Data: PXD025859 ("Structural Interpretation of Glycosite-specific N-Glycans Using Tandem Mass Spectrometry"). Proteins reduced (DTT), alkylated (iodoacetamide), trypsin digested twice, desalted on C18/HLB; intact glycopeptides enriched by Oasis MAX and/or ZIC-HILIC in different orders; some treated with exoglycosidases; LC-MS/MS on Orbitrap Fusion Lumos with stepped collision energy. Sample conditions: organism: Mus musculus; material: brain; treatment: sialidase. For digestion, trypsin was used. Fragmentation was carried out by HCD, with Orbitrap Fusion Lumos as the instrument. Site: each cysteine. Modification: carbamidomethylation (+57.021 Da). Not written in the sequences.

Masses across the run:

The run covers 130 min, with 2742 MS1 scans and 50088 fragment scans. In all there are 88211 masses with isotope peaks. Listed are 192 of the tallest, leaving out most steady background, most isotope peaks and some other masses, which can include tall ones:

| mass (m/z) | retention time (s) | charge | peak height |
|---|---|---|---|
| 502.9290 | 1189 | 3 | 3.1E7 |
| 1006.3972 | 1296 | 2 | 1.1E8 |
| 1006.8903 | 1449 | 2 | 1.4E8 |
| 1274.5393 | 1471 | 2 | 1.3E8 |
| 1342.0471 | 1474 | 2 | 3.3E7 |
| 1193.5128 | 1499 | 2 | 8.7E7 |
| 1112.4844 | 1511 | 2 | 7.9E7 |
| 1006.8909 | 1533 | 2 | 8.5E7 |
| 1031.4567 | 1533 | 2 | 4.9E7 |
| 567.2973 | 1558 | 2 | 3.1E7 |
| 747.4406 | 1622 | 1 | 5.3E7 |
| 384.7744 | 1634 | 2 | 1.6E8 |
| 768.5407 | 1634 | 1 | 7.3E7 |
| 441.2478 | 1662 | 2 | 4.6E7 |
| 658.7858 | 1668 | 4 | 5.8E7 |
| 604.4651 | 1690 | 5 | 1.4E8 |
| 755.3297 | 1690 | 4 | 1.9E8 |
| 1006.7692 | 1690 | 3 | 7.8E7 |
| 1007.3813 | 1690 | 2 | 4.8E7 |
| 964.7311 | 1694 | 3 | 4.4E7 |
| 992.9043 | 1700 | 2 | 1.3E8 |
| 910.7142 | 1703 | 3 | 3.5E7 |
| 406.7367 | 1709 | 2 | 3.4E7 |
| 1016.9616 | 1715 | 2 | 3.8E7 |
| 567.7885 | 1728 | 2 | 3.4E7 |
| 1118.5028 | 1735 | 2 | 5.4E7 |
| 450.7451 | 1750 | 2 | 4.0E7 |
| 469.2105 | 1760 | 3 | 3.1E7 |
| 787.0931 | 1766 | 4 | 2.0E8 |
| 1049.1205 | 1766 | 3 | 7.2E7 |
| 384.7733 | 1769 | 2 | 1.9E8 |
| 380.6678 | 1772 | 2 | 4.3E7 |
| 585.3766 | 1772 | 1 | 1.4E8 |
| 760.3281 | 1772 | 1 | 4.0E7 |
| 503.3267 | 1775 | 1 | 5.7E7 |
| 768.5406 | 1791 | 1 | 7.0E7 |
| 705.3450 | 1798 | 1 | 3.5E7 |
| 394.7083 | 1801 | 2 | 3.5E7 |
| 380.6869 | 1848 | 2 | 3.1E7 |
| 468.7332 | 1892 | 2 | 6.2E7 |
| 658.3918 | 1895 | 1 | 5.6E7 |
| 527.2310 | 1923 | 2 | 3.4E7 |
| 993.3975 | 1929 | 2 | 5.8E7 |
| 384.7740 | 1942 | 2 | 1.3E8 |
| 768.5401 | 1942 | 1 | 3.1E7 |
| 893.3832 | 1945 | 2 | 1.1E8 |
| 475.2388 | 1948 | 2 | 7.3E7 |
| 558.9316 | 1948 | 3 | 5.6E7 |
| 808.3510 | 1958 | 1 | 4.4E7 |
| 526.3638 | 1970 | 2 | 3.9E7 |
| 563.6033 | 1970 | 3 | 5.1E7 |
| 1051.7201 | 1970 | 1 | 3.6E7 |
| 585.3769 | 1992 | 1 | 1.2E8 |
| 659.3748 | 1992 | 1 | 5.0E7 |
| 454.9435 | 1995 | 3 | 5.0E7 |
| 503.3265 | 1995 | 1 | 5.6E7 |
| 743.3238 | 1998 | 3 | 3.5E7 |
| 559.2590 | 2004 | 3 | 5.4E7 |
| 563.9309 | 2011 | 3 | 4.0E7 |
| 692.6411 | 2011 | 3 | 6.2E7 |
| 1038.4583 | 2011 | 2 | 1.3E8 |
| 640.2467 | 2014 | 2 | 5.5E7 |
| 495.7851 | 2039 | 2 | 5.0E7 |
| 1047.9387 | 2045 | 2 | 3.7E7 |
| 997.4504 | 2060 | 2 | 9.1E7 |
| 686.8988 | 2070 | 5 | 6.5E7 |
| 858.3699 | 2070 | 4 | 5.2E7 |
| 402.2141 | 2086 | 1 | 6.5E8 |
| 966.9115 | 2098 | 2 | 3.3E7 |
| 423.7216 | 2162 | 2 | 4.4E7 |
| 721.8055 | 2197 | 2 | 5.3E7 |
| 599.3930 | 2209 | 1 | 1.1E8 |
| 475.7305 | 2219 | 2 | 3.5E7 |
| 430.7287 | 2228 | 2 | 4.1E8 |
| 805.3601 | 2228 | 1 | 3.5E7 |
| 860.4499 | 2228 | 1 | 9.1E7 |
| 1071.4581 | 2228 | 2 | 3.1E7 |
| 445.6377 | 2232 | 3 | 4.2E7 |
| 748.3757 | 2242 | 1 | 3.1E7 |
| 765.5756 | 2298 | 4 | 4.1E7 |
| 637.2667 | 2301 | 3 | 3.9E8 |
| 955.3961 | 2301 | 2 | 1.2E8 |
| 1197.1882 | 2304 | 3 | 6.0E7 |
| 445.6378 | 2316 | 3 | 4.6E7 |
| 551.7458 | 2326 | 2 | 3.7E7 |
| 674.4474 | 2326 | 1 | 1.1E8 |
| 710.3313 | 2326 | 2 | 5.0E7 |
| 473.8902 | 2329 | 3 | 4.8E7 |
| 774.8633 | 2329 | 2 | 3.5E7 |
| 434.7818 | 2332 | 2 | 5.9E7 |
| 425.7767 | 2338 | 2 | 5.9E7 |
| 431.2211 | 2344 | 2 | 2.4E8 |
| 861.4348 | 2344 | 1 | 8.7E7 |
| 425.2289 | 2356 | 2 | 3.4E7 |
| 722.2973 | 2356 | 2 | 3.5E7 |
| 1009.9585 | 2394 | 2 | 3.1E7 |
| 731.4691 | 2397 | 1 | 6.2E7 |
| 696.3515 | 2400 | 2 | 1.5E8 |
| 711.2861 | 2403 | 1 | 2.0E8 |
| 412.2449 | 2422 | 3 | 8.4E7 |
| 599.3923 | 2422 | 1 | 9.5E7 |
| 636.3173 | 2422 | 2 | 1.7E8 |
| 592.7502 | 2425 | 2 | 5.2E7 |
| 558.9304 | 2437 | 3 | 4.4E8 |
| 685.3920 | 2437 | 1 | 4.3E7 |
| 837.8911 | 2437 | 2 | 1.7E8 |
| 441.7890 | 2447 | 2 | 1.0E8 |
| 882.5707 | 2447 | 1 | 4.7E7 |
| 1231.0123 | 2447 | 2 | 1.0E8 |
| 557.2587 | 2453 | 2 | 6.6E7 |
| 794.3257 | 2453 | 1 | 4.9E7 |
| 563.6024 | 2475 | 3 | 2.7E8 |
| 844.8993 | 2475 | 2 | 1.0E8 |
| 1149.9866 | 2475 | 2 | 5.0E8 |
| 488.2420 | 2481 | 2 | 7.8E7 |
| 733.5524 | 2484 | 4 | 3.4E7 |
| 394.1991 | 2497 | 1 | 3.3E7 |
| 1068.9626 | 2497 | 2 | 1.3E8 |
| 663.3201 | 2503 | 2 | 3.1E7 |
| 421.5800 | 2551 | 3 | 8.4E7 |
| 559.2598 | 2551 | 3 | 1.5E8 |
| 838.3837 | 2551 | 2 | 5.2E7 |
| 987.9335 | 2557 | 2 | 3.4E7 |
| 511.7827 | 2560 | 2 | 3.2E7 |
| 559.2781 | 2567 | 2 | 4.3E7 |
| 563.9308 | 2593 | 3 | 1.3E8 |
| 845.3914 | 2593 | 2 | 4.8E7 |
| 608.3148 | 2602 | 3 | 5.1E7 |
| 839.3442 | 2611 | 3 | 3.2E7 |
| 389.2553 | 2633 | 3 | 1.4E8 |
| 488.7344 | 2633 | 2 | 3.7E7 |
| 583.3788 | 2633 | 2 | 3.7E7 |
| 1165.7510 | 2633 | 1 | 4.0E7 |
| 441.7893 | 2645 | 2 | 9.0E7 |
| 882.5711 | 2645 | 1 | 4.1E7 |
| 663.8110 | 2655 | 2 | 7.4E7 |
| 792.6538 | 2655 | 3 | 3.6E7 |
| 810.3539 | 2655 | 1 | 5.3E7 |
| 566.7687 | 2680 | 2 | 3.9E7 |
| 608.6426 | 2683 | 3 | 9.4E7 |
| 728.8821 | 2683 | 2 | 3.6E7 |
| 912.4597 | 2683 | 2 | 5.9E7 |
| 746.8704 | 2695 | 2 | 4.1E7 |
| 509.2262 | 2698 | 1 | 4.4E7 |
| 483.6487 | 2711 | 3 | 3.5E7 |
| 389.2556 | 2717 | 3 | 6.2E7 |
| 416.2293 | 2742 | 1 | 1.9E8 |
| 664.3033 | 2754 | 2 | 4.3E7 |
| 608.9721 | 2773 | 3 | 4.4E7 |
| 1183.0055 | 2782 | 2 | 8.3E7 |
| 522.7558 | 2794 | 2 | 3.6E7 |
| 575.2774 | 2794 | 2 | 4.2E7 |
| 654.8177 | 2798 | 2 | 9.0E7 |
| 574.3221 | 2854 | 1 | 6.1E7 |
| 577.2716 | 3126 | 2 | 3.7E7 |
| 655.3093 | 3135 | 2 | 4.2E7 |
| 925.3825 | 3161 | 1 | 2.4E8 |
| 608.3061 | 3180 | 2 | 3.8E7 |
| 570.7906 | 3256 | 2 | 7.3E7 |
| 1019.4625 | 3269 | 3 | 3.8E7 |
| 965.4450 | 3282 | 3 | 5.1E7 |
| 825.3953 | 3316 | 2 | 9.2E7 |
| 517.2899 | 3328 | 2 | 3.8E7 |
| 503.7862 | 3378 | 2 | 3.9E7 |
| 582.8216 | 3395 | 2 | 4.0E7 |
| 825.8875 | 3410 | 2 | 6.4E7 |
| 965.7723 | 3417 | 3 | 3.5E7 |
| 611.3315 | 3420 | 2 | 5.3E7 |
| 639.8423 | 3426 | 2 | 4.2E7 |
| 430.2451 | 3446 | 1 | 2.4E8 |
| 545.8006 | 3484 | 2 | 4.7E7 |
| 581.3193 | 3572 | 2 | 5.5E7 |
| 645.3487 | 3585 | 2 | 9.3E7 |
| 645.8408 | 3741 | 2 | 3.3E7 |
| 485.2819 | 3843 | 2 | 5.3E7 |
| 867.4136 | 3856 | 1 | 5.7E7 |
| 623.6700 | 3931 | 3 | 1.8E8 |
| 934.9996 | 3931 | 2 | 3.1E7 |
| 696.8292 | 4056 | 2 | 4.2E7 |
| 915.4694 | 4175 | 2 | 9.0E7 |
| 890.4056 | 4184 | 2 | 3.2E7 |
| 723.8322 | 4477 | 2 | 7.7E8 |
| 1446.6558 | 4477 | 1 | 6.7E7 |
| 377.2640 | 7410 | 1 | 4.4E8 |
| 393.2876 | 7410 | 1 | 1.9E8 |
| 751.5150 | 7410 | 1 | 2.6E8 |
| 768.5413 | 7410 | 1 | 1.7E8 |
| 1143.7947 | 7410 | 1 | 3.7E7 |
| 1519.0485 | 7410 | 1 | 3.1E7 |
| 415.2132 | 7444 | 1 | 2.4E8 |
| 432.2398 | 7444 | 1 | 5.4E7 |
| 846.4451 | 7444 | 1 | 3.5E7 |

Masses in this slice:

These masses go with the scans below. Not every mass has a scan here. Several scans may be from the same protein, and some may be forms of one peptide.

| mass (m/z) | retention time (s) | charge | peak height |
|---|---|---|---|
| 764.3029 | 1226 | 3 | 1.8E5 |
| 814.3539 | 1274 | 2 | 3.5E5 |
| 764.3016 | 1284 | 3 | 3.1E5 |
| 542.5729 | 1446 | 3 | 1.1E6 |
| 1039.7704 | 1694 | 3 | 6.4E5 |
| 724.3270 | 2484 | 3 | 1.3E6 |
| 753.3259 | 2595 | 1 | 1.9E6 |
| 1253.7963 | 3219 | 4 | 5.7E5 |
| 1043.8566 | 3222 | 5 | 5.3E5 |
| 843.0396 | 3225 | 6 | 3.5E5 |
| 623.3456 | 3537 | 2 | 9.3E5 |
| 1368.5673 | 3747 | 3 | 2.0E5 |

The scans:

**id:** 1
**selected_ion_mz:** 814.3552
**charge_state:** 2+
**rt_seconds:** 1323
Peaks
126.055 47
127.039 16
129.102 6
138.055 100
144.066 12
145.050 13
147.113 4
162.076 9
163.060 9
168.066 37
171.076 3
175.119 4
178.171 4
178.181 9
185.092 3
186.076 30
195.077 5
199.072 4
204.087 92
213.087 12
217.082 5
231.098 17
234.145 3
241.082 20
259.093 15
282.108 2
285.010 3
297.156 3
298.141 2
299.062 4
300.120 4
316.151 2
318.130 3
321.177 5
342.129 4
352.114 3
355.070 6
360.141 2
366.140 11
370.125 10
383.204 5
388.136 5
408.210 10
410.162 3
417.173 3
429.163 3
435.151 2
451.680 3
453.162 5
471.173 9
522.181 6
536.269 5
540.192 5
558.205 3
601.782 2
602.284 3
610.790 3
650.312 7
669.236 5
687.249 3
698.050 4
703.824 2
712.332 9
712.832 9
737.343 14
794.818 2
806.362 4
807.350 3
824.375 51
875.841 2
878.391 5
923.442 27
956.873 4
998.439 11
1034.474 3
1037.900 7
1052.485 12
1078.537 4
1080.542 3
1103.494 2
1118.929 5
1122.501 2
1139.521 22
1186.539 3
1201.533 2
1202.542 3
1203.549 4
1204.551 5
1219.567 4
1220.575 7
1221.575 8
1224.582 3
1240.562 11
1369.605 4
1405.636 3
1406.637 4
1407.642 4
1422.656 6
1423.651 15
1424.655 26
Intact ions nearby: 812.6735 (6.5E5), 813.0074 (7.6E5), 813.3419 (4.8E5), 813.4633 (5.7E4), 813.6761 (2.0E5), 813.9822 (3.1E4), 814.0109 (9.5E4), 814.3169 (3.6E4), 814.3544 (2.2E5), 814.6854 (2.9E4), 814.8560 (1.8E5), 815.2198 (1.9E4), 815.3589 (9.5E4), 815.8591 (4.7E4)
Assignment: EEQ(deam)TSEVSSNQSSSK (very high, 99%)
Protein: Trafficking protein particle complex subunit 12 (Trappc12, Q8K2L8)
Peak labels: 129.102 (y1-H2O) | 147.113 (y1) | 231.098 (a2) | 234.145 (y2) | 241.082 (b2-H2O) | 259.093 (b2) | 298.141 (internal-SEV-H2O) | 300.120 (internal-Q(deam)TS-H2O) | 316.151 (internal-SEV) | 318.130 (internal-Q(deam)TS) | 321.177 (y3) | 360.141 (a3) | 370.125 (b3-H2O) | 388.136 (b3) | 408.210 (y4) | 417.173 (internal-SSNQ) | 471.173 (b4-H2O) | 536.269 (y5) | 558.205 (b5-H2O) | 650.312 (y6) | 687.249 (b6-H2O) | 737.343 (y7) | 806.362 (y8-H2O) | 807.350 (y8-NH3) | 824.375 (y8) | 923.442 (y9) | 1034.474 (y10-H2O) | 1052.485 (y10) | 1122.501 (y11-NH3) | 1139.521 (y11) | 1240.562 (y12) | 1369.605 (y13)

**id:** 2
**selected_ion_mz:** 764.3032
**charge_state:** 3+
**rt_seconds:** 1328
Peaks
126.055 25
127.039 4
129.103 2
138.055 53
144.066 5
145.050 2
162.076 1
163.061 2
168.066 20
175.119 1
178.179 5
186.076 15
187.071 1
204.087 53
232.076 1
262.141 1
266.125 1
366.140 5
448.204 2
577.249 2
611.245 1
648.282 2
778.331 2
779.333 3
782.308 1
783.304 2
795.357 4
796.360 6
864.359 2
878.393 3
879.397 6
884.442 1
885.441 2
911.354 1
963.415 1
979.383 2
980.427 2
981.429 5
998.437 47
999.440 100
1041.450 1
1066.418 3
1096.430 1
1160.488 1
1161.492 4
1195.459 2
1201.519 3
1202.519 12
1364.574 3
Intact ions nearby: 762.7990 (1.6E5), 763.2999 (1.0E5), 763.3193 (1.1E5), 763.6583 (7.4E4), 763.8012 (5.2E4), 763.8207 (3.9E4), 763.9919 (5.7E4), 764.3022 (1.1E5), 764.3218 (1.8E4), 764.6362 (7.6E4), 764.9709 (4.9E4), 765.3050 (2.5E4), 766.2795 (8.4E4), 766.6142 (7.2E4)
Assignment: HQSEQ(deam)GNQ(deam)GQESDSEAEGEDK (low, 60%); HQSEQ(deam)GN(deam)QGQESDSEAEGEDK (very low, 10%); HQSEQ(deam)GNQGQ(deam)ESDSEAEGEDK (very low, 5%); HQ(deam)SEQGNQ(deam)GQESDSEAEGEDK (very low, 5%)
These differ only in where the modification sits.
Protein: SPARC-like protein 1 (Sparcl1, P70663)
Peak labels, taking the likeliest candidate: 129.103 (y1-H2O) | 262.141 (y2) | 266.125 (b2) | 448.204 (y4) | 577.249 (y5) | 611.245 (b5) | 648.282 (y6) | 782.308 (b7) | 864.359 (y8) | 911.354 (b8) | 979.383 (y9) | 1066.418 (y10) | 1096.430 (b10) | 1195.459 (y11)

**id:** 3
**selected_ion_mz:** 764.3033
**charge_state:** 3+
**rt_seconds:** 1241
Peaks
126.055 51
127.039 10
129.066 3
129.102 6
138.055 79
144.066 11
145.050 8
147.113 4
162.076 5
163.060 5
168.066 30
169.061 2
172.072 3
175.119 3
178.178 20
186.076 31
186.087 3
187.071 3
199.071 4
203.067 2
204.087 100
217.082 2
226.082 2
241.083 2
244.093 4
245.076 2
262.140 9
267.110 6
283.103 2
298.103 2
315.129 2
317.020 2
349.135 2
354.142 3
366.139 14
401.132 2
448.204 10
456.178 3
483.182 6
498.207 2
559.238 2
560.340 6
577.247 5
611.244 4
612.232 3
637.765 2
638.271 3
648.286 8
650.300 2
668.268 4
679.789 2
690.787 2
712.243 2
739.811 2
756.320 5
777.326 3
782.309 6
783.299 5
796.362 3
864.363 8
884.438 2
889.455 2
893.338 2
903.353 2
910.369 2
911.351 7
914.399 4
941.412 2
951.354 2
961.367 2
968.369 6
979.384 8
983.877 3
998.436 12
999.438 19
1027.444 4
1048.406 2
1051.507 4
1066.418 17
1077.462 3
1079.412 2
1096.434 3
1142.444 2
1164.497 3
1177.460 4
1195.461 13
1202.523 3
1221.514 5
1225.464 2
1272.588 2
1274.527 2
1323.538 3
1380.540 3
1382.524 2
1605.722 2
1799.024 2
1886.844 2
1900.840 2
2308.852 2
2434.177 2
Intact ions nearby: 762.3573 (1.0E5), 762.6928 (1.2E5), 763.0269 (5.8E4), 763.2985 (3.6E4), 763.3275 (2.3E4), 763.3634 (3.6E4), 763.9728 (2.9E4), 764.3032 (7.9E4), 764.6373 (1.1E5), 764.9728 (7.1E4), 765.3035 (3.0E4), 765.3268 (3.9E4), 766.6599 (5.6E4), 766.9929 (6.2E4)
Assignment: HQ(deam)SEQGNQ(deam)GQESDSEAEGEDK (moderate, 65%); HQ(deam)SEQGN(deam)QGQESDSEAEGEDK (very low, 30%)
These differ only in where the modification sits.
Protein: SPARC-like protein 1 (Sparcl1, P70663)
Peak labels, taking the likeliest candidate: 129.102 (y1-H2O) | 147.113 (y1) | 169.061 (b3-NH3^2) | 262.140 (y2) | 267.110 (b2) | 315.129 (internal-EQG) | 354.142 (b3) | 448.204 (y4) | 456.178 (b8^2) | 483.182 (b4) | 559.238 (y5-H2O) | 577.247 (y5) | 611.244 (b5) | 648.286 (y6) | 668.268 (b6) | 777.326 (y7) | 782.309 (b7) | 864.363 (y8) | 893.338 (b8-H2O) | 911.351 (b8) | 951.354 (b9-NH3) | 961.367 (y9-H2O) | 968.369 (b9) | 979.384 (y9) | 1048.406 (y10-H2O) | 1066.418 (y10) | 1079.412 (b10-NH3) | 1096.434 (b10) | 1177.460 (y11-H2O) | 1195.461 (y11) | 1225.464 (b11) | 1323.538 (y12) | 1380.540 (y13)

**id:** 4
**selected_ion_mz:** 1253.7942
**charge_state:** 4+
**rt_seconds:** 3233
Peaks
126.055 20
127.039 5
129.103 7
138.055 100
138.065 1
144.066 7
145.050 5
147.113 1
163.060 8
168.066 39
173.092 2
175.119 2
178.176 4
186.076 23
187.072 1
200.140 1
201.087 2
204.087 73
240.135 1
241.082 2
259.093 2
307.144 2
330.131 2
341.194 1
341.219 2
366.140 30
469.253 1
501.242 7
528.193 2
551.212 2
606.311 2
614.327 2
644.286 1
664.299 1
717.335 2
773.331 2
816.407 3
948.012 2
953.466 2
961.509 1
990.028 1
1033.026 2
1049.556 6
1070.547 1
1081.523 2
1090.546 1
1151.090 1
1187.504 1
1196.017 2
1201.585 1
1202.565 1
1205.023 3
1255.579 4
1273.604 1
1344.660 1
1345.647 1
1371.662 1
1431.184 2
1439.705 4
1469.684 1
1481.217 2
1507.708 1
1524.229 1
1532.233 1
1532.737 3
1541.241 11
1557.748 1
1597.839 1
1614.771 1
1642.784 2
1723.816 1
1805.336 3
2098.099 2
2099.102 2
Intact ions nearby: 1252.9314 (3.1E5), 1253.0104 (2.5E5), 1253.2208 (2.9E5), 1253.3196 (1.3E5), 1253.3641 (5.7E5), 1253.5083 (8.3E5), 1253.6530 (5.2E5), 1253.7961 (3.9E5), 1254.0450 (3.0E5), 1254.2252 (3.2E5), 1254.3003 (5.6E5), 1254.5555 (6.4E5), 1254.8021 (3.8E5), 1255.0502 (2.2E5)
Assignment: VFFGEHVHGATINFTMENQIHQHGK carrying about 2134 Da of N-glycan of unsettled composition (high, 90%)
Protein: Synaptic vesicle glycoprotein 2B (Sv2b, Q8BG39)
Peak labels: 129.103 (y1-H2O) | 138.055 (oxonium HexNAc fragment) | 144.066 (oxonium HexNAc fragment) | 147.113 (y1) | 168.066 (oxonium HexNAc-2H2O) | 173.092 (internal-AT) | 186.076 (oxonium HexNAc-H2O) | 187.072 (internal-GE) | 204.087 (oxonium HexNAc) | 341.194 (y3) | 366.140 (oxonium HexHexNAc) | 469.253 (y4) | 528.193 (oxonium Hex2HexNAc) | 606.311 (y5) | 717.335 (b6) | 816.407 (b7) | 953.466 (b8) | 1081.523 (b10) | 1090.546 (y9) | 1439.705 (Y0^2) | 1541.241 (Y1^2) | 1642.784 (Y2^2) | 1723.816 (Y3^2)

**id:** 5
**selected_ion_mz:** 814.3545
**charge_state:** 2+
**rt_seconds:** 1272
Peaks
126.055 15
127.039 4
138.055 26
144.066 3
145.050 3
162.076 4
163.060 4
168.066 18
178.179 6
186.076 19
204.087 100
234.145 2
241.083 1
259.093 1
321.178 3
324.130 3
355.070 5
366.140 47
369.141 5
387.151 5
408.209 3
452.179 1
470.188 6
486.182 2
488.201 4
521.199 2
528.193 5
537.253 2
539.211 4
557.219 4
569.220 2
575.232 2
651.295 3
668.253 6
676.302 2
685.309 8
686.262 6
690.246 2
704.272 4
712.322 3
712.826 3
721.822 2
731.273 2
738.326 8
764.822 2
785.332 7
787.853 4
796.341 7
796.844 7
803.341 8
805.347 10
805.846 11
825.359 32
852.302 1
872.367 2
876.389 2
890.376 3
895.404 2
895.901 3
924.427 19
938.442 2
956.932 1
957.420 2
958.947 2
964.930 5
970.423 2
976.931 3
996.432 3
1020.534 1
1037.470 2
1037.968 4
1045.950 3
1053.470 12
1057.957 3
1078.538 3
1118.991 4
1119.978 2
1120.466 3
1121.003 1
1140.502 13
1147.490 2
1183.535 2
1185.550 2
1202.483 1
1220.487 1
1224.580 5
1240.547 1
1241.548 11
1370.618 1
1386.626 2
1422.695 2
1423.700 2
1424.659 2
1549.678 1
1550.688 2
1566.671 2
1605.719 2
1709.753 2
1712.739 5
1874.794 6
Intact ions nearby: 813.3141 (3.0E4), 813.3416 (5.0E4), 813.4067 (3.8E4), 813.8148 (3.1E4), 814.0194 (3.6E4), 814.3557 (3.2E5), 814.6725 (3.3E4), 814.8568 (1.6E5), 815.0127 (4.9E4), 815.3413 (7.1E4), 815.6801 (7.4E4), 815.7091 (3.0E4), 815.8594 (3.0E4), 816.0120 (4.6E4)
Same precursor as scan 1. A modification may sit on another residue here, which would move the fragments between the two sites. The peaks in common include that scan's b2, y2, y3 and y4.
Assignment: EEQTSEVSSNQ(deam)SSSK (very high, 98%)
Protein: Trafficking protein particle complex subunit 12 (Trappc12, Q8K2L8)
Peak labels: 234.145 (y2) | 241.083 (b2-H2O) | 259.093 (b2) | 321.178 (y3) | 369.141 (b3-H2O) | 387.151 (b3) | 408.209 (y4) | 470.188 (b4-H2O) | 488.201 (b4) | 537.253 (y5) | 557.219 (b5-H2O) | 575.232 (b5) | 651.295 (y6) | 676.302 (y13-H2O^2) | 685.309 (y13^2) | 686.262 (b6-H2O) | 704.272 (b6) | 738.326 (y7) | 785.332 (b7-H2O) | 803.341 (b7) | 805.347 (precursor-H2O^2) | 805.846 (precursor-NH3^2) | 825.359 (y8) | 872.367 (b8-H2O) | 890.376 (b8) | 924.427 (y9) | 1053.470 (y10) | 1140.502 (y11) | 1202.483 (b11-H2O) | 1220.487 (b11) | 1241.548 (y12)

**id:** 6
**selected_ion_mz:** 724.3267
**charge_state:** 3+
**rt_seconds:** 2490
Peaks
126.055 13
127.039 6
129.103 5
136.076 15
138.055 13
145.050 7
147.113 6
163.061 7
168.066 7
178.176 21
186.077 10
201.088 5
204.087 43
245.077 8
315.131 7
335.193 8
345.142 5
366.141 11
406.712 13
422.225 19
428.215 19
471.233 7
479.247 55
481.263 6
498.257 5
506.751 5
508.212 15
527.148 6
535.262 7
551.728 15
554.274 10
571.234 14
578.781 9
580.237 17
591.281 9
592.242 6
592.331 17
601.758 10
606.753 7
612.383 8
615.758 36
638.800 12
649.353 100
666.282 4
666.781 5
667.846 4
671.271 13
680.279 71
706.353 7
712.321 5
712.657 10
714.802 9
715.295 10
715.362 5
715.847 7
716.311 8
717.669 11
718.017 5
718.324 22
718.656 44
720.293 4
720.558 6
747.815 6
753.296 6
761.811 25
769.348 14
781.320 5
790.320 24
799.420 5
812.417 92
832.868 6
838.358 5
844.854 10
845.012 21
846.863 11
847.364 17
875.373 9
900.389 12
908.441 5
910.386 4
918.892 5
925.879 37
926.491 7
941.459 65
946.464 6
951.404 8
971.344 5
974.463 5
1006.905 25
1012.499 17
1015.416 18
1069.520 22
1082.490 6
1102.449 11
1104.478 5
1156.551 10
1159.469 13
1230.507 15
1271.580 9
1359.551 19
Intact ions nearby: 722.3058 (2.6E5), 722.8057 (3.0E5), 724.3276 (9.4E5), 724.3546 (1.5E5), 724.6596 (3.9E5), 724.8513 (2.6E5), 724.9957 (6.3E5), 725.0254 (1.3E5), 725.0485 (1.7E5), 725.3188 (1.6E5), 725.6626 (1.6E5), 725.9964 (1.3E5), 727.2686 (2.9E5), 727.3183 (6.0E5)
Assignment: VSTHSQEMDSGAEYGIGSSTK (very high, 99%)
Protein: Traf2 and NCK-interacting protein kinase (Tnik, P83510)
Peak labels: 129.103 (y1-H2O) | 136.076 (immonium Y) | 147.113 (y1) | 201.088 (internal-AE) | 335.193 (y3) | 345.142 (internal-SQE) | 406.712 (y8^2) | 422.225 (y4) | 471.233 (y9^2) | 479.247 (y5) | 506.751 (y10^2) | 508.212 (b9^2) | 535.262 (y11^2) | 551.728 (b10^2) | 571.234 (b11-H2O^2) | 578.781 (y12^2) | 580.237 (b11^2) | 592.331 (y6) | 606.753 (b12-H2O^2) | 615.758 (b12^2) | 649.353 (y7) | 671.271 (b13-H2O^2) | 680.279 (b13^2) | 718.324 (precursor-H2O^3) | 718.656 (precursor-NH3^3) | 753.296 (b14-NH3^2) | 761.811 (b14^2) | 769.348 (b7) | 781.320 (b15-H2O^2) | 790.320 (b15^2) | 812.417 (y8) | 838.358 (b16-NH3^2) | 846.863 (b16^2) | 847.364 (b16^2 isotope) | 875.373 (b17^2) | 900.389 (b8) | 910.386 (b18-NH3^2) | 918.892 (b18^2) | 941.459 (y9) | 1012.499 (y10) | 1015.416 (b9) | 1069.520 (y11) | 1102.449 (b10) | 1156.551 (y12) | 1159.469 (b11) | 1230.507 (b12) | 1271.580 (y13) | 1359.551 (b13)

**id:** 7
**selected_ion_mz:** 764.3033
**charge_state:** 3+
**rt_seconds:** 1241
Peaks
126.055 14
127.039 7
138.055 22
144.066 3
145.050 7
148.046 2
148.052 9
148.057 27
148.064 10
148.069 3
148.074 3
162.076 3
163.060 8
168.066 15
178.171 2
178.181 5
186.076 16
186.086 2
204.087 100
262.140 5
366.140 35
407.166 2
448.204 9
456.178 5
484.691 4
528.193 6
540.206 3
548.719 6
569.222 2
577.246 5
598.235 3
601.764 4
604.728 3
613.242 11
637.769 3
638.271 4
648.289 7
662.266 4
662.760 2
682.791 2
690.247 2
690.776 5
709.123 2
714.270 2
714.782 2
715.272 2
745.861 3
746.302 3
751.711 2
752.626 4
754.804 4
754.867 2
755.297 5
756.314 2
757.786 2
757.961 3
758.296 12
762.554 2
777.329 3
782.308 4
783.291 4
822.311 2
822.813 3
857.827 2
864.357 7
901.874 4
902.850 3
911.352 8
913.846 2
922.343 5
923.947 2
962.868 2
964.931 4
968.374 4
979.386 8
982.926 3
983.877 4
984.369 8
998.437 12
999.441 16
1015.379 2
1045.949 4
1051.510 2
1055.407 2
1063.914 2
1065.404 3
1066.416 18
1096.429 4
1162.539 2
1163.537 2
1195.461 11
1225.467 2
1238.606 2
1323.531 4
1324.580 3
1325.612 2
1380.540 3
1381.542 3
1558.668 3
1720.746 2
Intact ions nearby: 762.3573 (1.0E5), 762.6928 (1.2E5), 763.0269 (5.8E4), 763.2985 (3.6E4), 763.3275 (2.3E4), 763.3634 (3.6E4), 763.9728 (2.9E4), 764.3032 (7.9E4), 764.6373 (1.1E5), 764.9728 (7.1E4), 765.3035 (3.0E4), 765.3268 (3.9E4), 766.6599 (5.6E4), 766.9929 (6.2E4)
Assignment: HQ(deam)SEQ(deam)GNQGQESDSEAEGEDK (very low, 30%); HQ(deam)SEQGN(deam)QGQESDSEAEGEDK (very low, 15%); HQ(deam)SEQGNQ(deam)GQESDSEAEGEDK (very low, 15%); HQSEQ(deam)GN(deam)QGQESDSEAEGEDK (very low, 15%)
These differ only in where the modification sits.
Protein: SPARC-like protein 1 (Sparcl1, P70663), if the peptide is right
Peak labels, taking the likeliest candidate: 262.140 (y2) | 448.204 (y4) | 456.178 (b8^2) | 484.691 (b9^2) | 540.206 (b10-NH3^2) | 548.719 (b10^2) | 577.246 (y5) | 598.235 (y11^2) | 604.728 (b11-NH3^2) | 613.242 (b11^2) | 648.289 (y6) | 662.266 (y12^2) | 690.776 (y13^2) | 714.270 (b13^2) | 754.804 (y14^2) | 755.297 (a7) | 757.786 (b14^2) | 758.296 (precursor-H2O^3) | 777.329 (y7) | 783.291 (b7) | 822.311 (b15^2) | 822.813 (b15^2 isotope) | 857.827 (b16^2) | 864.357 (y8) | 911.352 (b8) | 922.343 (b17^2) | 968.374 (b9) | 979.386 (y9) | 1015.379 (b19^2) | 1066.416 (y10) | 1096.429 (b10) | 1195.461 (y11) | 1225.467 (b11) | 1323.531 (y12) | 1380.540 (y13) | 1381.542 (y13 isotope)

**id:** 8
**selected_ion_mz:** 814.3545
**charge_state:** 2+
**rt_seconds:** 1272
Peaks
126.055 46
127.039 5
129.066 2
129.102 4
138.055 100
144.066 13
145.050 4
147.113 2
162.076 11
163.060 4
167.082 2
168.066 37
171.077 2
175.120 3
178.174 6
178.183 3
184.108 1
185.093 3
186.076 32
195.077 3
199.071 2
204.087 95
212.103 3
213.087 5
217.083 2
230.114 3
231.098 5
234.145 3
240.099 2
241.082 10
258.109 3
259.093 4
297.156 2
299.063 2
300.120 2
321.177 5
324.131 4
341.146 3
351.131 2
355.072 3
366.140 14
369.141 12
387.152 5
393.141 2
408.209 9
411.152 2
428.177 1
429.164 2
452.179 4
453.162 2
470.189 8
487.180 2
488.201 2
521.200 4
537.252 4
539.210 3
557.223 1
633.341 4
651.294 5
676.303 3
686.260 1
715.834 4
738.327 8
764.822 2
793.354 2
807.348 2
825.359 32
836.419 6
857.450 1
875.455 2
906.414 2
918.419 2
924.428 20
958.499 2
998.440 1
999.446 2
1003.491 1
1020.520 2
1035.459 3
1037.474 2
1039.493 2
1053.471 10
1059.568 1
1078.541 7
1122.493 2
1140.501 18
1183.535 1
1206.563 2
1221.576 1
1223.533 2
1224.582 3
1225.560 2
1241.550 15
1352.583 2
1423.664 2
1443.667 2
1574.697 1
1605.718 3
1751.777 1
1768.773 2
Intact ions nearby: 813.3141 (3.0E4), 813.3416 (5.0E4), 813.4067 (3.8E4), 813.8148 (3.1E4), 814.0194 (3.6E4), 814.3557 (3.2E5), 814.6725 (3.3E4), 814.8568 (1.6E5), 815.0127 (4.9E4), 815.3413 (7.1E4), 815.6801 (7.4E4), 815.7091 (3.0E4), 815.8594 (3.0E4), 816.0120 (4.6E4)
Same precursor as scan 5 and at about the same time. Recurring here: scan 5's y5, y6, y7, y8, y9, y10, y11 and y12.
Assignment: EEQTSEVSSNQ(deam)SSSK (high, 95%)
Protein: Trafficking protein particle complex subunit 12 (Trappc12, Q8K2L8)
Peak labels: 129.102 (y1-H2O) | 147.113 (y1) | 231.098 (a2) | 234.145 (y2) | 241.082 (b2-H2O) | 259.093 (b2) | 321.177 (y3) | 369.141 (b3-H2O) | 387.152 (b3) | 408.209 (y4) | 470.189 (b4-H2O) | 488.201 (b4) | 537.252 (y5) | 557.223 (b5-H2O) | 651.294 (y6) | 676.303 (y13-H2O^2) | 686.260 (b6-H2O) | 738.327 (y7) | 807.348 (y8-H2O) | 825.359 (y8) | 906.414 (y9-H2O) | 924.428 (y9) | 1035.459 (y10-H2O) | 1053.471 (y10) | 1122.493 (y11-H2O) | 1140.501 (y11) | 1223.533 (y12-H2O) | 1241.550 (y12) | 1352.583 (y13-NH3)

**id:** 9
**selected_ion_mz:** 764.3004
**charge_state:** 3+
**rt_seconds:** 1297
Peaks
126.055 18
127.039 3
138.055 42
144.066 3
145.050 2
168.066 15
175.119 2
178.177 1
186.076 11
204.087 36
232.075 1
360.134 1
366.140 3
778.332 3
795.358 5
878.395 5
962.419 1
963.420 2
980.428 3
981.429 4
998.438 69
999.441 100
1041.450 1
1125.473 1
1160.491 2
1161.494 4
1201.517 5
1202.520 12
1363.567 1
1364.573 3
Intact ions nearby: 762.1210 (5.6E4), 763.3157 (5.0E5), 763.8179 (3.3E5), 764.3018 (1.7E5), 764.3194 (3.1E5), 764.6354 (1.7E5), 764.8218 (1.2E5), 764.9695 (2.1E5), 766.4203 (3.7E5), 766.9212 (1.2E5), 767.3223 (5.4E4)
Assignment: unassigned

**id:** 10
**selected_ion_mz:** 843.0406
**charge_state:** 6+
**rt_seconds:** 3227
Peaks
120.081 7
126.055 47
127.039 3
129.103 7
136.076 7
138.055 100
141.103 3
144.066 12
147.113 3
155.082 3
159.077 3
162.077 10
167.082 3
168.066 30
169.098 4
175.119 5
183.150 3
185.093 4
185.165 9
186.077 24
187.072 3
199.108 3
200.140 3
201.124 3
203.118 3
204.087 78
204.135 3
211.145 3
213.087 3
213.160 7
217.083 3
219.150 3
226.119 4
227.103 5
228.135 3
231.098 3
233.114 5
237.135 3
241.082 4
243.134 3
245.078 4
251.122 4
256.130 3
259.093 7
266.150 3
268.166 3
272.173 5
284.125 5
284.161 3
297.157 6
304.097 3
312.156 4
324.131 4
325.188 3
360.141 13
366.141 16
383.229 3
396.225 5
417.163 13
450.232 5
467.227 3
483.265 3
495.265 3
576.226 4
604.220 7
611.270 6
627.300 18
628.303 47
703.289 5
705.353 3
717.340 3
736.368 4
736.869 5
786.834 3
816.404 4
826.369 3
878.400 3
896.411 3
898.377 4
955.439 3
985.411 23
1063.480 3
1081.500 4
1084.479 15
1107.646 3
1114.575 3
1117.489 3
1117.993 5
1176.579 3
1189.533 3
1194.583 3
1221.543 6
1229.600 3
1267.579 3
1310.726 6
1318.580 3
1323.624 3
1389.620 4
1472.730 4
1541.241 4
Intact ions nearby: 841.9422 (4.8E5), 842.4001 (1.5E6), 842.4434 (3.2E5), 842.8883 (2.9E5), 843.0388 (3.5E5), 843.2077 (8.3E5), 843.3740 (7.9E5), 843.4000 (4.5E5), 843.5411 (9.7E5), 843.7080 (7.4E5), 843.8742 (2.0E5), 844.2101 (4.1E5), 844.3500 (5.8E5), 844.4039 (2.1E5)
Assignment: unidentified

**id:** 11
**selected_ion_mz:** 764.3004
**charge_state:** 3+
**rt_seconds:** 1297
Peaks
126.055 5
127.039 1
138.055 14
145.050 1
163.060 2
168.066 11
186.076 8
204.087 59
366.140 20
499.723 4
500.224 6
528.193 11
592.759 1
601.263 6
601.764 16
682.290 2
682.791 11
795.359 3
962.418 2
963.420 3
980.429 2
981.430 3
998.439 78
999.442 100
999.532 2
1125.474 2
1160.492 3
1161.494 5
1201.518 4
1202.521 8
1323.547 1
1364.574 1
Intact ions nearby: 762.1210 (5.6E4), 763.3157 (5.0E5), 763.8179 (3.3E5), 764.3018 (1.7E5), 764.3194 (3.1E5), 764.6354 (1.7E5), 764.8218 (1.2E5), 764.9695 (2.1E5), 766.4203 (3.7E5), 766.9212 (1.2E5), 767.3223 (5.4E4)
Assignment: unknown

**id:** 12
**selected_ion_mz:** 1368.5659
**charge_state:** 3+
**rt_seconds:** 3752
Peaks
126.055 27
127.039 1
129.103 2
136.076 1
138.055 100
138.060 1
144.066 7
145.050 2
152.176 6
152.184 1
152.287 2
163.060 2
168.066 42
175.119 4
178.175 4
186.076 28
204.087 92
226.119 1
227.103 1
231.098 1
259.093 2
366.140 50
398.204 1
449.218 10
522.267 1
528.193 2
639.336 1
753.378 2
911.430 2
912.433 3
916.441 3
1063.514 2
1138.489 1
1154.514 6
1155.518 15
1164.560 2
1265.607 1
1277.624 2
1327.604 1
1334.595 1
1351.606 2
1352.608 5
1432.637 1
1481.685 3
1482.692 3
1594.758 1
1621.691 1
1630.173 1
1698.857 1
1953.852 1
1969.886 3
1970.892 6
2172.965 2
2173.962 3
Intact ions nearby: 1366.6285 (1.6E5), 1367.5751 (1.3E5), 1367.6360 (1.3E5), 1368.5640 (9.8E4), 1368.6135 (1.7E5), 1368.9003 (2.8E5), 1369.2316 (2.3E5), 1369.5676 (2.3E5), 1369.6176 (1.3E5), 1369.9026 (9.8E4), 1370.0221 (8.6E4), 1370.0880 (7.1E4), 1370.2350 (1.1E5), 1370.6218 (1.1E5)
Assignment: NCTIESTTFYNTDLYK with an N-glycan of about 2134 Da, composition not settled (high, 90%)
Protein: Synaptic vesicle glycoprotein 2B (Sv2b, Q8BG39)
Peak labels: 129.103 (y1-H2O) | 136.076 (immonium Y) | 138.055 (oxonium HexNAc fragment) | 144.066 (oxonium HexNAc fragment) | 168.066 (oxonium HexNAc-2H2O) | 186.076 (oxonium HexNAc-H2O) | 204.087 (oxonium HexNAc) | 366.140 (oxonium HexHexNAc) | 528.193 (oxonium Hex2HexNAc) | 639.336 (y5) | 753.378 (y6) | 916.441 (y7) | 1063.514 (y8) | 1164.560 (y9) | 1265.607 (y10) | 1481.685 (y12) | 1482.692 (y12 isotope) | 1594.758 (y13) | 1969.886 (Y0) | 1970.892 (Y0 isotope) | 2172.965 (Y1) | 2173.962 (Y1 isotope)

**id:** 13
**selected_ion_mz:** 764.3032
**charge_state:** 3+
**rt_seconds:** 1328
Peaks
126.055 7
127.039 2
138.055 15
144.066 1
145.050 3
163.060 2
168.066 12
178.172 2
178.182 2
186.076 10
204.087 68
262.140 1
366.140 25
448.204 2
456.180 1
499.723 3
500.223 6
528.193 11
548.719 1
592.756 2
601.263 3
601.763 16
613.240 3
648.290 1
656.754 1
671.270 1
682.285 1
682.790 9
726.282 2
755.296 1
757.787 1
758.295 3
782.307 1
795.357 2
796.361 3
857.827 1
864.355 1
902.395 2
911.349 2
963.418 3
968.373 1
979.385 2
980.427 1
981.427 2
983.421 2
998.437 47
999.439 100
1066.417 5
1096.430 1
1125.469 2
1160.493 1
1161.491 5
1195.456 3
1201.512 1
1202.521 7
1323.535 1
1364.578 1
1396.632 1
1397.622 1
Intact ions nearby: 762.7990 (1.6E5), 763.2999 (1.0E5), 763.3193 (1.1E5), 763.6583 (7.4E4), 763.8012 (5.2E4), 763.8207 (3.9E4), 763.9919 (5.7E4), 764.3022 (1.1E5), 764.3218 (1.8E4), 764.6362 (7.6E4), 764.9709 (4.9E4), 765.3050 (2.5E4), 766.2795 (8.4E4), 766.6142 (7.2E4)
Assignment: HQ(deam)SEQGNQ(deam)GQESDSEAEGEDK (very low, 35%); HQSEQ(deam)GNQ(deam)GQESDSEAEGEDK (very low, 30%); HQSEQGN(deam)Q(deam)GQESDSEAEGEDK (very low, 20%)
These differ only in where the modification sits.
Protein: SPARC-like protein 1 (Sparcl1, P70663)
Peak labels, taking the likeliest candidate: 262.140 (y2) | 448.204 (y4) | 456.180 (b8^2) | 548.719 (b10^2) | 613.240 (b11^2) | 648.290 (y6) | 656.754 (b12^2) | 755.296 (y14^2) | 757.787 (b14^2) | 758.295 (precursor-H2O^3) | 782.307 (b7) | 857.827 (b16^2) | 864.355 (y8) | 911.349 (b8) | 968.373 (b9) | 979.385 (y9) | 1066.417 (y10) | 1096.430 (b10) | 1195.456 (y11)

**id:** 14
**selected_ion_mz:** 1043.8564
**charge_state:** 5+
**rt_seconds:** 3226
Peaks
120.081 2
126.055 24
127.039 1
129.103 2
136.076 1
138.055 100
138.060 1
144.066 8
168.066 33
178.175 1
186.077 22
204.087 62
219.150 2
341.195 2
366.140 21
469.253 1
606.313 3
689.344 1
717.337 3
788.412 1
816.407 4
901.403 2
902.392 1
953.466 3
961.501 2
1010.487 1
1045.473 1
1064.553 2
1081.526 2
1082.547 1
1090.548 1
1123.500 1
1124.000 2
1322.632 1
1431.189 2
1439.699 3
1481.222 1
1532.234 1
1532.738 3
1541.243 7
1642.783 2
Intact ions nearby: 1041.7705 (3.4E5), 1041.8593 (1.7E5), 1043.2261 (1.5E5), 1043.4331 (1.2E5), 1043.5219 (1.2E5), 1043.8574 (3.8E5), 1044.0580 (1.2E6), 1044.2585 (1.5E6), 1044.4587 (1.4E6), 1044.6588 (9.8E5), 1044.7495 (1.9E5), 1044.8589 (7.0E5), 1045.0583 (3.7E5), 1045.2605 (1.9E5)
Assignment: VFFGEHVHGATINFTMENQIHQHGK carrying about 2337 Da of N-glycan of unsettled composition (high, 90%)
Protein: Synaptic vesicle glycoprotein 2B (Sv2b, Q8BG39)
Peak labels: 120.081 (immonium F) | 129.103 (y1-H2O) | 138.055 (oxonium HexNAc fragment) | 144.066 (oxonium HexNAc fragment) | 168.066 (oxonium HexNAc-2H2O) | 186.077 (oxonium HexNAc-H2O) | 204.087 (oxonium HexNAc) | 219.150 (a2) | 341.195 (y3) | 366.140 (oxonium HexHexNAc) | 469.253 (y4) | 606.313 (y5) | 689.344 (a6) | 717.337 (b6) | 788.412 (a7) | 816.407 (b7) | 953.466 (b8) | 961.501 (y8) | 1010.487 (b9) | 1081.526 (b10) | 1090.548 (y9) | 1322.632 (y11) | 1439.699 (Y0^2) | 1541.243 (Y1^2) | 1642.783 (Y2^2)

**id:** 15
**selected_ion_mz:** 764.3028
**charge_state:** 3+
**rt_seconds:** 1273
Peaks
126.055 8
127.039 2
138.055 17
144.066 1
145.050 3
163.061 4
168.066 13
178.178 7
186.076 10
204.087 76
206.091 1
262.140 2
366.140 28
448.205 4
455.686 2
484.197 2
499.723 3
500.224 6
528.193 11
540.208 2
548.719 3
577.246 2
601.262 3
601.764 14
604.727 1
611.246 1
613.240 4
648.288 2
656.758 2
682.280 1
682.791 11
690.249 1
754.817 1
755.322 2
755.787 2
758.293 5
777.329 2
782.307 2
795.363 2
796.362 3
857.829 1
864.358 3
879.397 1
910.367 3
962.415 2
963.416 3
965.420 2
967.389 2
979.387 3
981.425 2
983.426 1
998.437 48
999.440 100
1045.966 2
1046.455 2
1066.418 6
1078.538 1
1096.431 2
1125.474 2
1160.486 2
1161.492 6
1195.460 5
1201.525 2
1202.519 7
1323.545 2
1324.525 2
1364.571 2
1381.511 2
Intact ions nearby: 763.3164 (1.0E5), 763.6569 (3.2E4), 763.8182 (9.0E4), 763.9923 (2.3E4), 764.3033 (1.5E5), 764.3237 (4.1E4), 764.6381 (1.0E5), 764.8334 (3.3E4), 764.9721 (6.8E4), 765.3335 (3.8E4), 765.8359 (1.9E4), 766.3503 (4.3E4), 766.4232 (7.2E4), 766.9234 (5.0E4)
Assignment: HQ(deam)SEQGNQGQ(deam)ESDSEAEGEDK (low, 45%); HQSEQ(deam)GNQGQ(deam)ESDSEAEGEDK (low, 40%)
These differ only in where the modification sits.
Protein: SPARC-like protein 1 (Sparcl1, P70663)
Peak labels, taking the likeliest candidate: 262.140 (y2) | 448.205 (y4) | 455.686 (b8^2) | 484.197 (b9^2) | 540.208 (b10-NH3^2) | 548.719 (b10^2) | 577.246 (y5) | 604.727 (b11-NH3^2) | 611.246 (b5) | 613.240 (b11^2) | 648.288 (y6) | 656.758 (b12^2) | 758.293 (precursor-H2O^3) | 777.329 (y7) | 782.307 (b7) | 857.829 (b16^2) | 864.358 (y8) | 910.367 (b8) | 967.389 (b9) | 979.387 (y9) | 1066.418 (y10) | 1096.431 (b10) | 1195.460 (y11)

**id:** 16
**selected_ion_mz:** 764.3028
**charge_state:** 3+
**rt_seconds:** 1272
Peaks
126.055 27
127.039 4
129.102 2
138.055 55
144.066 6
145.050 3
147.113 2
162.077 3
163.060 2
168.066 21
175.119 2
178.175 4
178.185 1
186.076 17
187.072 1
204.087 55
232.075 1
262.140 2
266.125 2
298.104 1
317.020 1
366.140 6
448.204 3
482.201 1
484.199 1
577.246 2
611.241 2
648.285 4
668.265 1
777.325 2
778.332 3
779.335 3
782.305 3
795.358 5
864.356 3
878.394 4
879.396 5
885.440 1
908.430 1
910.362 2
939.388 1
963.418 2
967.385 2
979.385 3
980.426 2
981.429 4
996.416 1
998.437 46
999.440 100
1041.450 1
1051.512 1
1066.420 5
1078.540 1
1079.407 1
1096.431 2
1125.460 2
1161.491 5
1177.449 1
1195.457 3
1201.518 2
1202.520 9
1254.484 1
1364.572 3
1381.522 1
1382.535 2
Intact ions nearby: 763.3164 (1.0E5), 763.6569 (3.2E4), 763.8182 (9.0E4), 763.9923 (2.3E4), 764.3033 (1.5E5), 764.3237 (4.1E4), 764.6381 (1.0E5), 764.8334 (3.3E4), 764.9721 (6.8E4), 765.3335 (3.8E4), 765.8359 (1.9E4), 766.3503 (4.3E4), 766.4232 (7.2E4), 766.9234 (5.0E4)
Assignment: HQSEQ(deam)GNQGQ(deam)ESDSEAEGEDK (high, 90%)
Protein: SPARC-like protein 1 (Sparcl1, P70663)
Peak labels: 129.102 (y1-H2O) | 147.113 (y1) | 262.140 (y2) | 266.125 (b2) | 448.204 (y4) | 482.201 (b4) | 484.199 (b9^2) | 577.246 (y5) | 611.241 (b5) | 648.285 (y6) | 668.265 (b6) | 777.325 (y7) | 782.305 (b7) | 864.356 (y8) | 910.362 (b8) | 939.388 (a9) | 967.385 (b9) | 979.385 (y9) | 1066.420 (y10) | 1079.407 (b10-NH3) | 1096.431 (b10) | 1177.449 (y11-H2O) | 1195.457 (y11) | 1381.522 (y13) | 1382.535 (y13 isotope)

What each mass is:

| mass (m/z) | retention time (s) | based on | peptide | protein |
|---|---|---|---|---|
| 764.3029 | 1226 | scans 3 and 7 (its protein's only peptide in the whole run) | HQ(deam)SEQGNQ(deam)GQESDSEAEGEDK (site uncertain) | Sparcl1 (rests on one peptide) |
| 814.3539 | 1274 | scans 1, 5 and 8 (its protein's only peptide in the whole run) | EEQ(deam)TSEVSSNQSSSK | Trappc12 (rests on one peptide) |
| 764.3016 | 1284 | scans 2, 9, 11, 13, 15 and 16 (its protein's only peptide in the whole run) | HQSEQ(deam)GNQGQ(deam)ESDSEAEGEDK | Sparcl1 (rests on one peptide) |
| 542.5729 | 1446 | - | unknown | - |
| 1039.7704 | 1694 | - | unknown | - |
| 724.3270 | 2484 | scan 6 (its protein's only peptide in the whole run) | VSTHSQEMDSGAEYGIGSSTK | Tnik (rests on one peptide) |
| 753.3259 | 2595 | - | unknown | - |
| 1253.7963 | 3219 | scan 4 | VFFGEHVHGATINFTMENQIHQHGK plus an N-glycan near 2134 Da; its composition is open | Sv2b |
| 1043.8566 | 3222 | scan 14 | VFFGEHVHGATINFTMENQIHQHGK with an N-glycan of about 2337 Da, composition not settled | Sv2b |
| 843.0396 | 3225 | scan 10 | unknown | - |
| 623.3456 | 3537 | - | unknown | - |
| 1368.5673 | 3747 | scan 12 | NCTIESTTFYNTDLYK, glycosylated (about 2134 Da of glycan, composition uncertain) | Sv2b |

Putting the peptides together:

- Scans 4, 12 and 14: 2 peptides of Synaptic vesicle glycoprotein 2B (Sv2b, Q8BG39). These scans cover residues 429-453 and 491-506 of its 683 residues.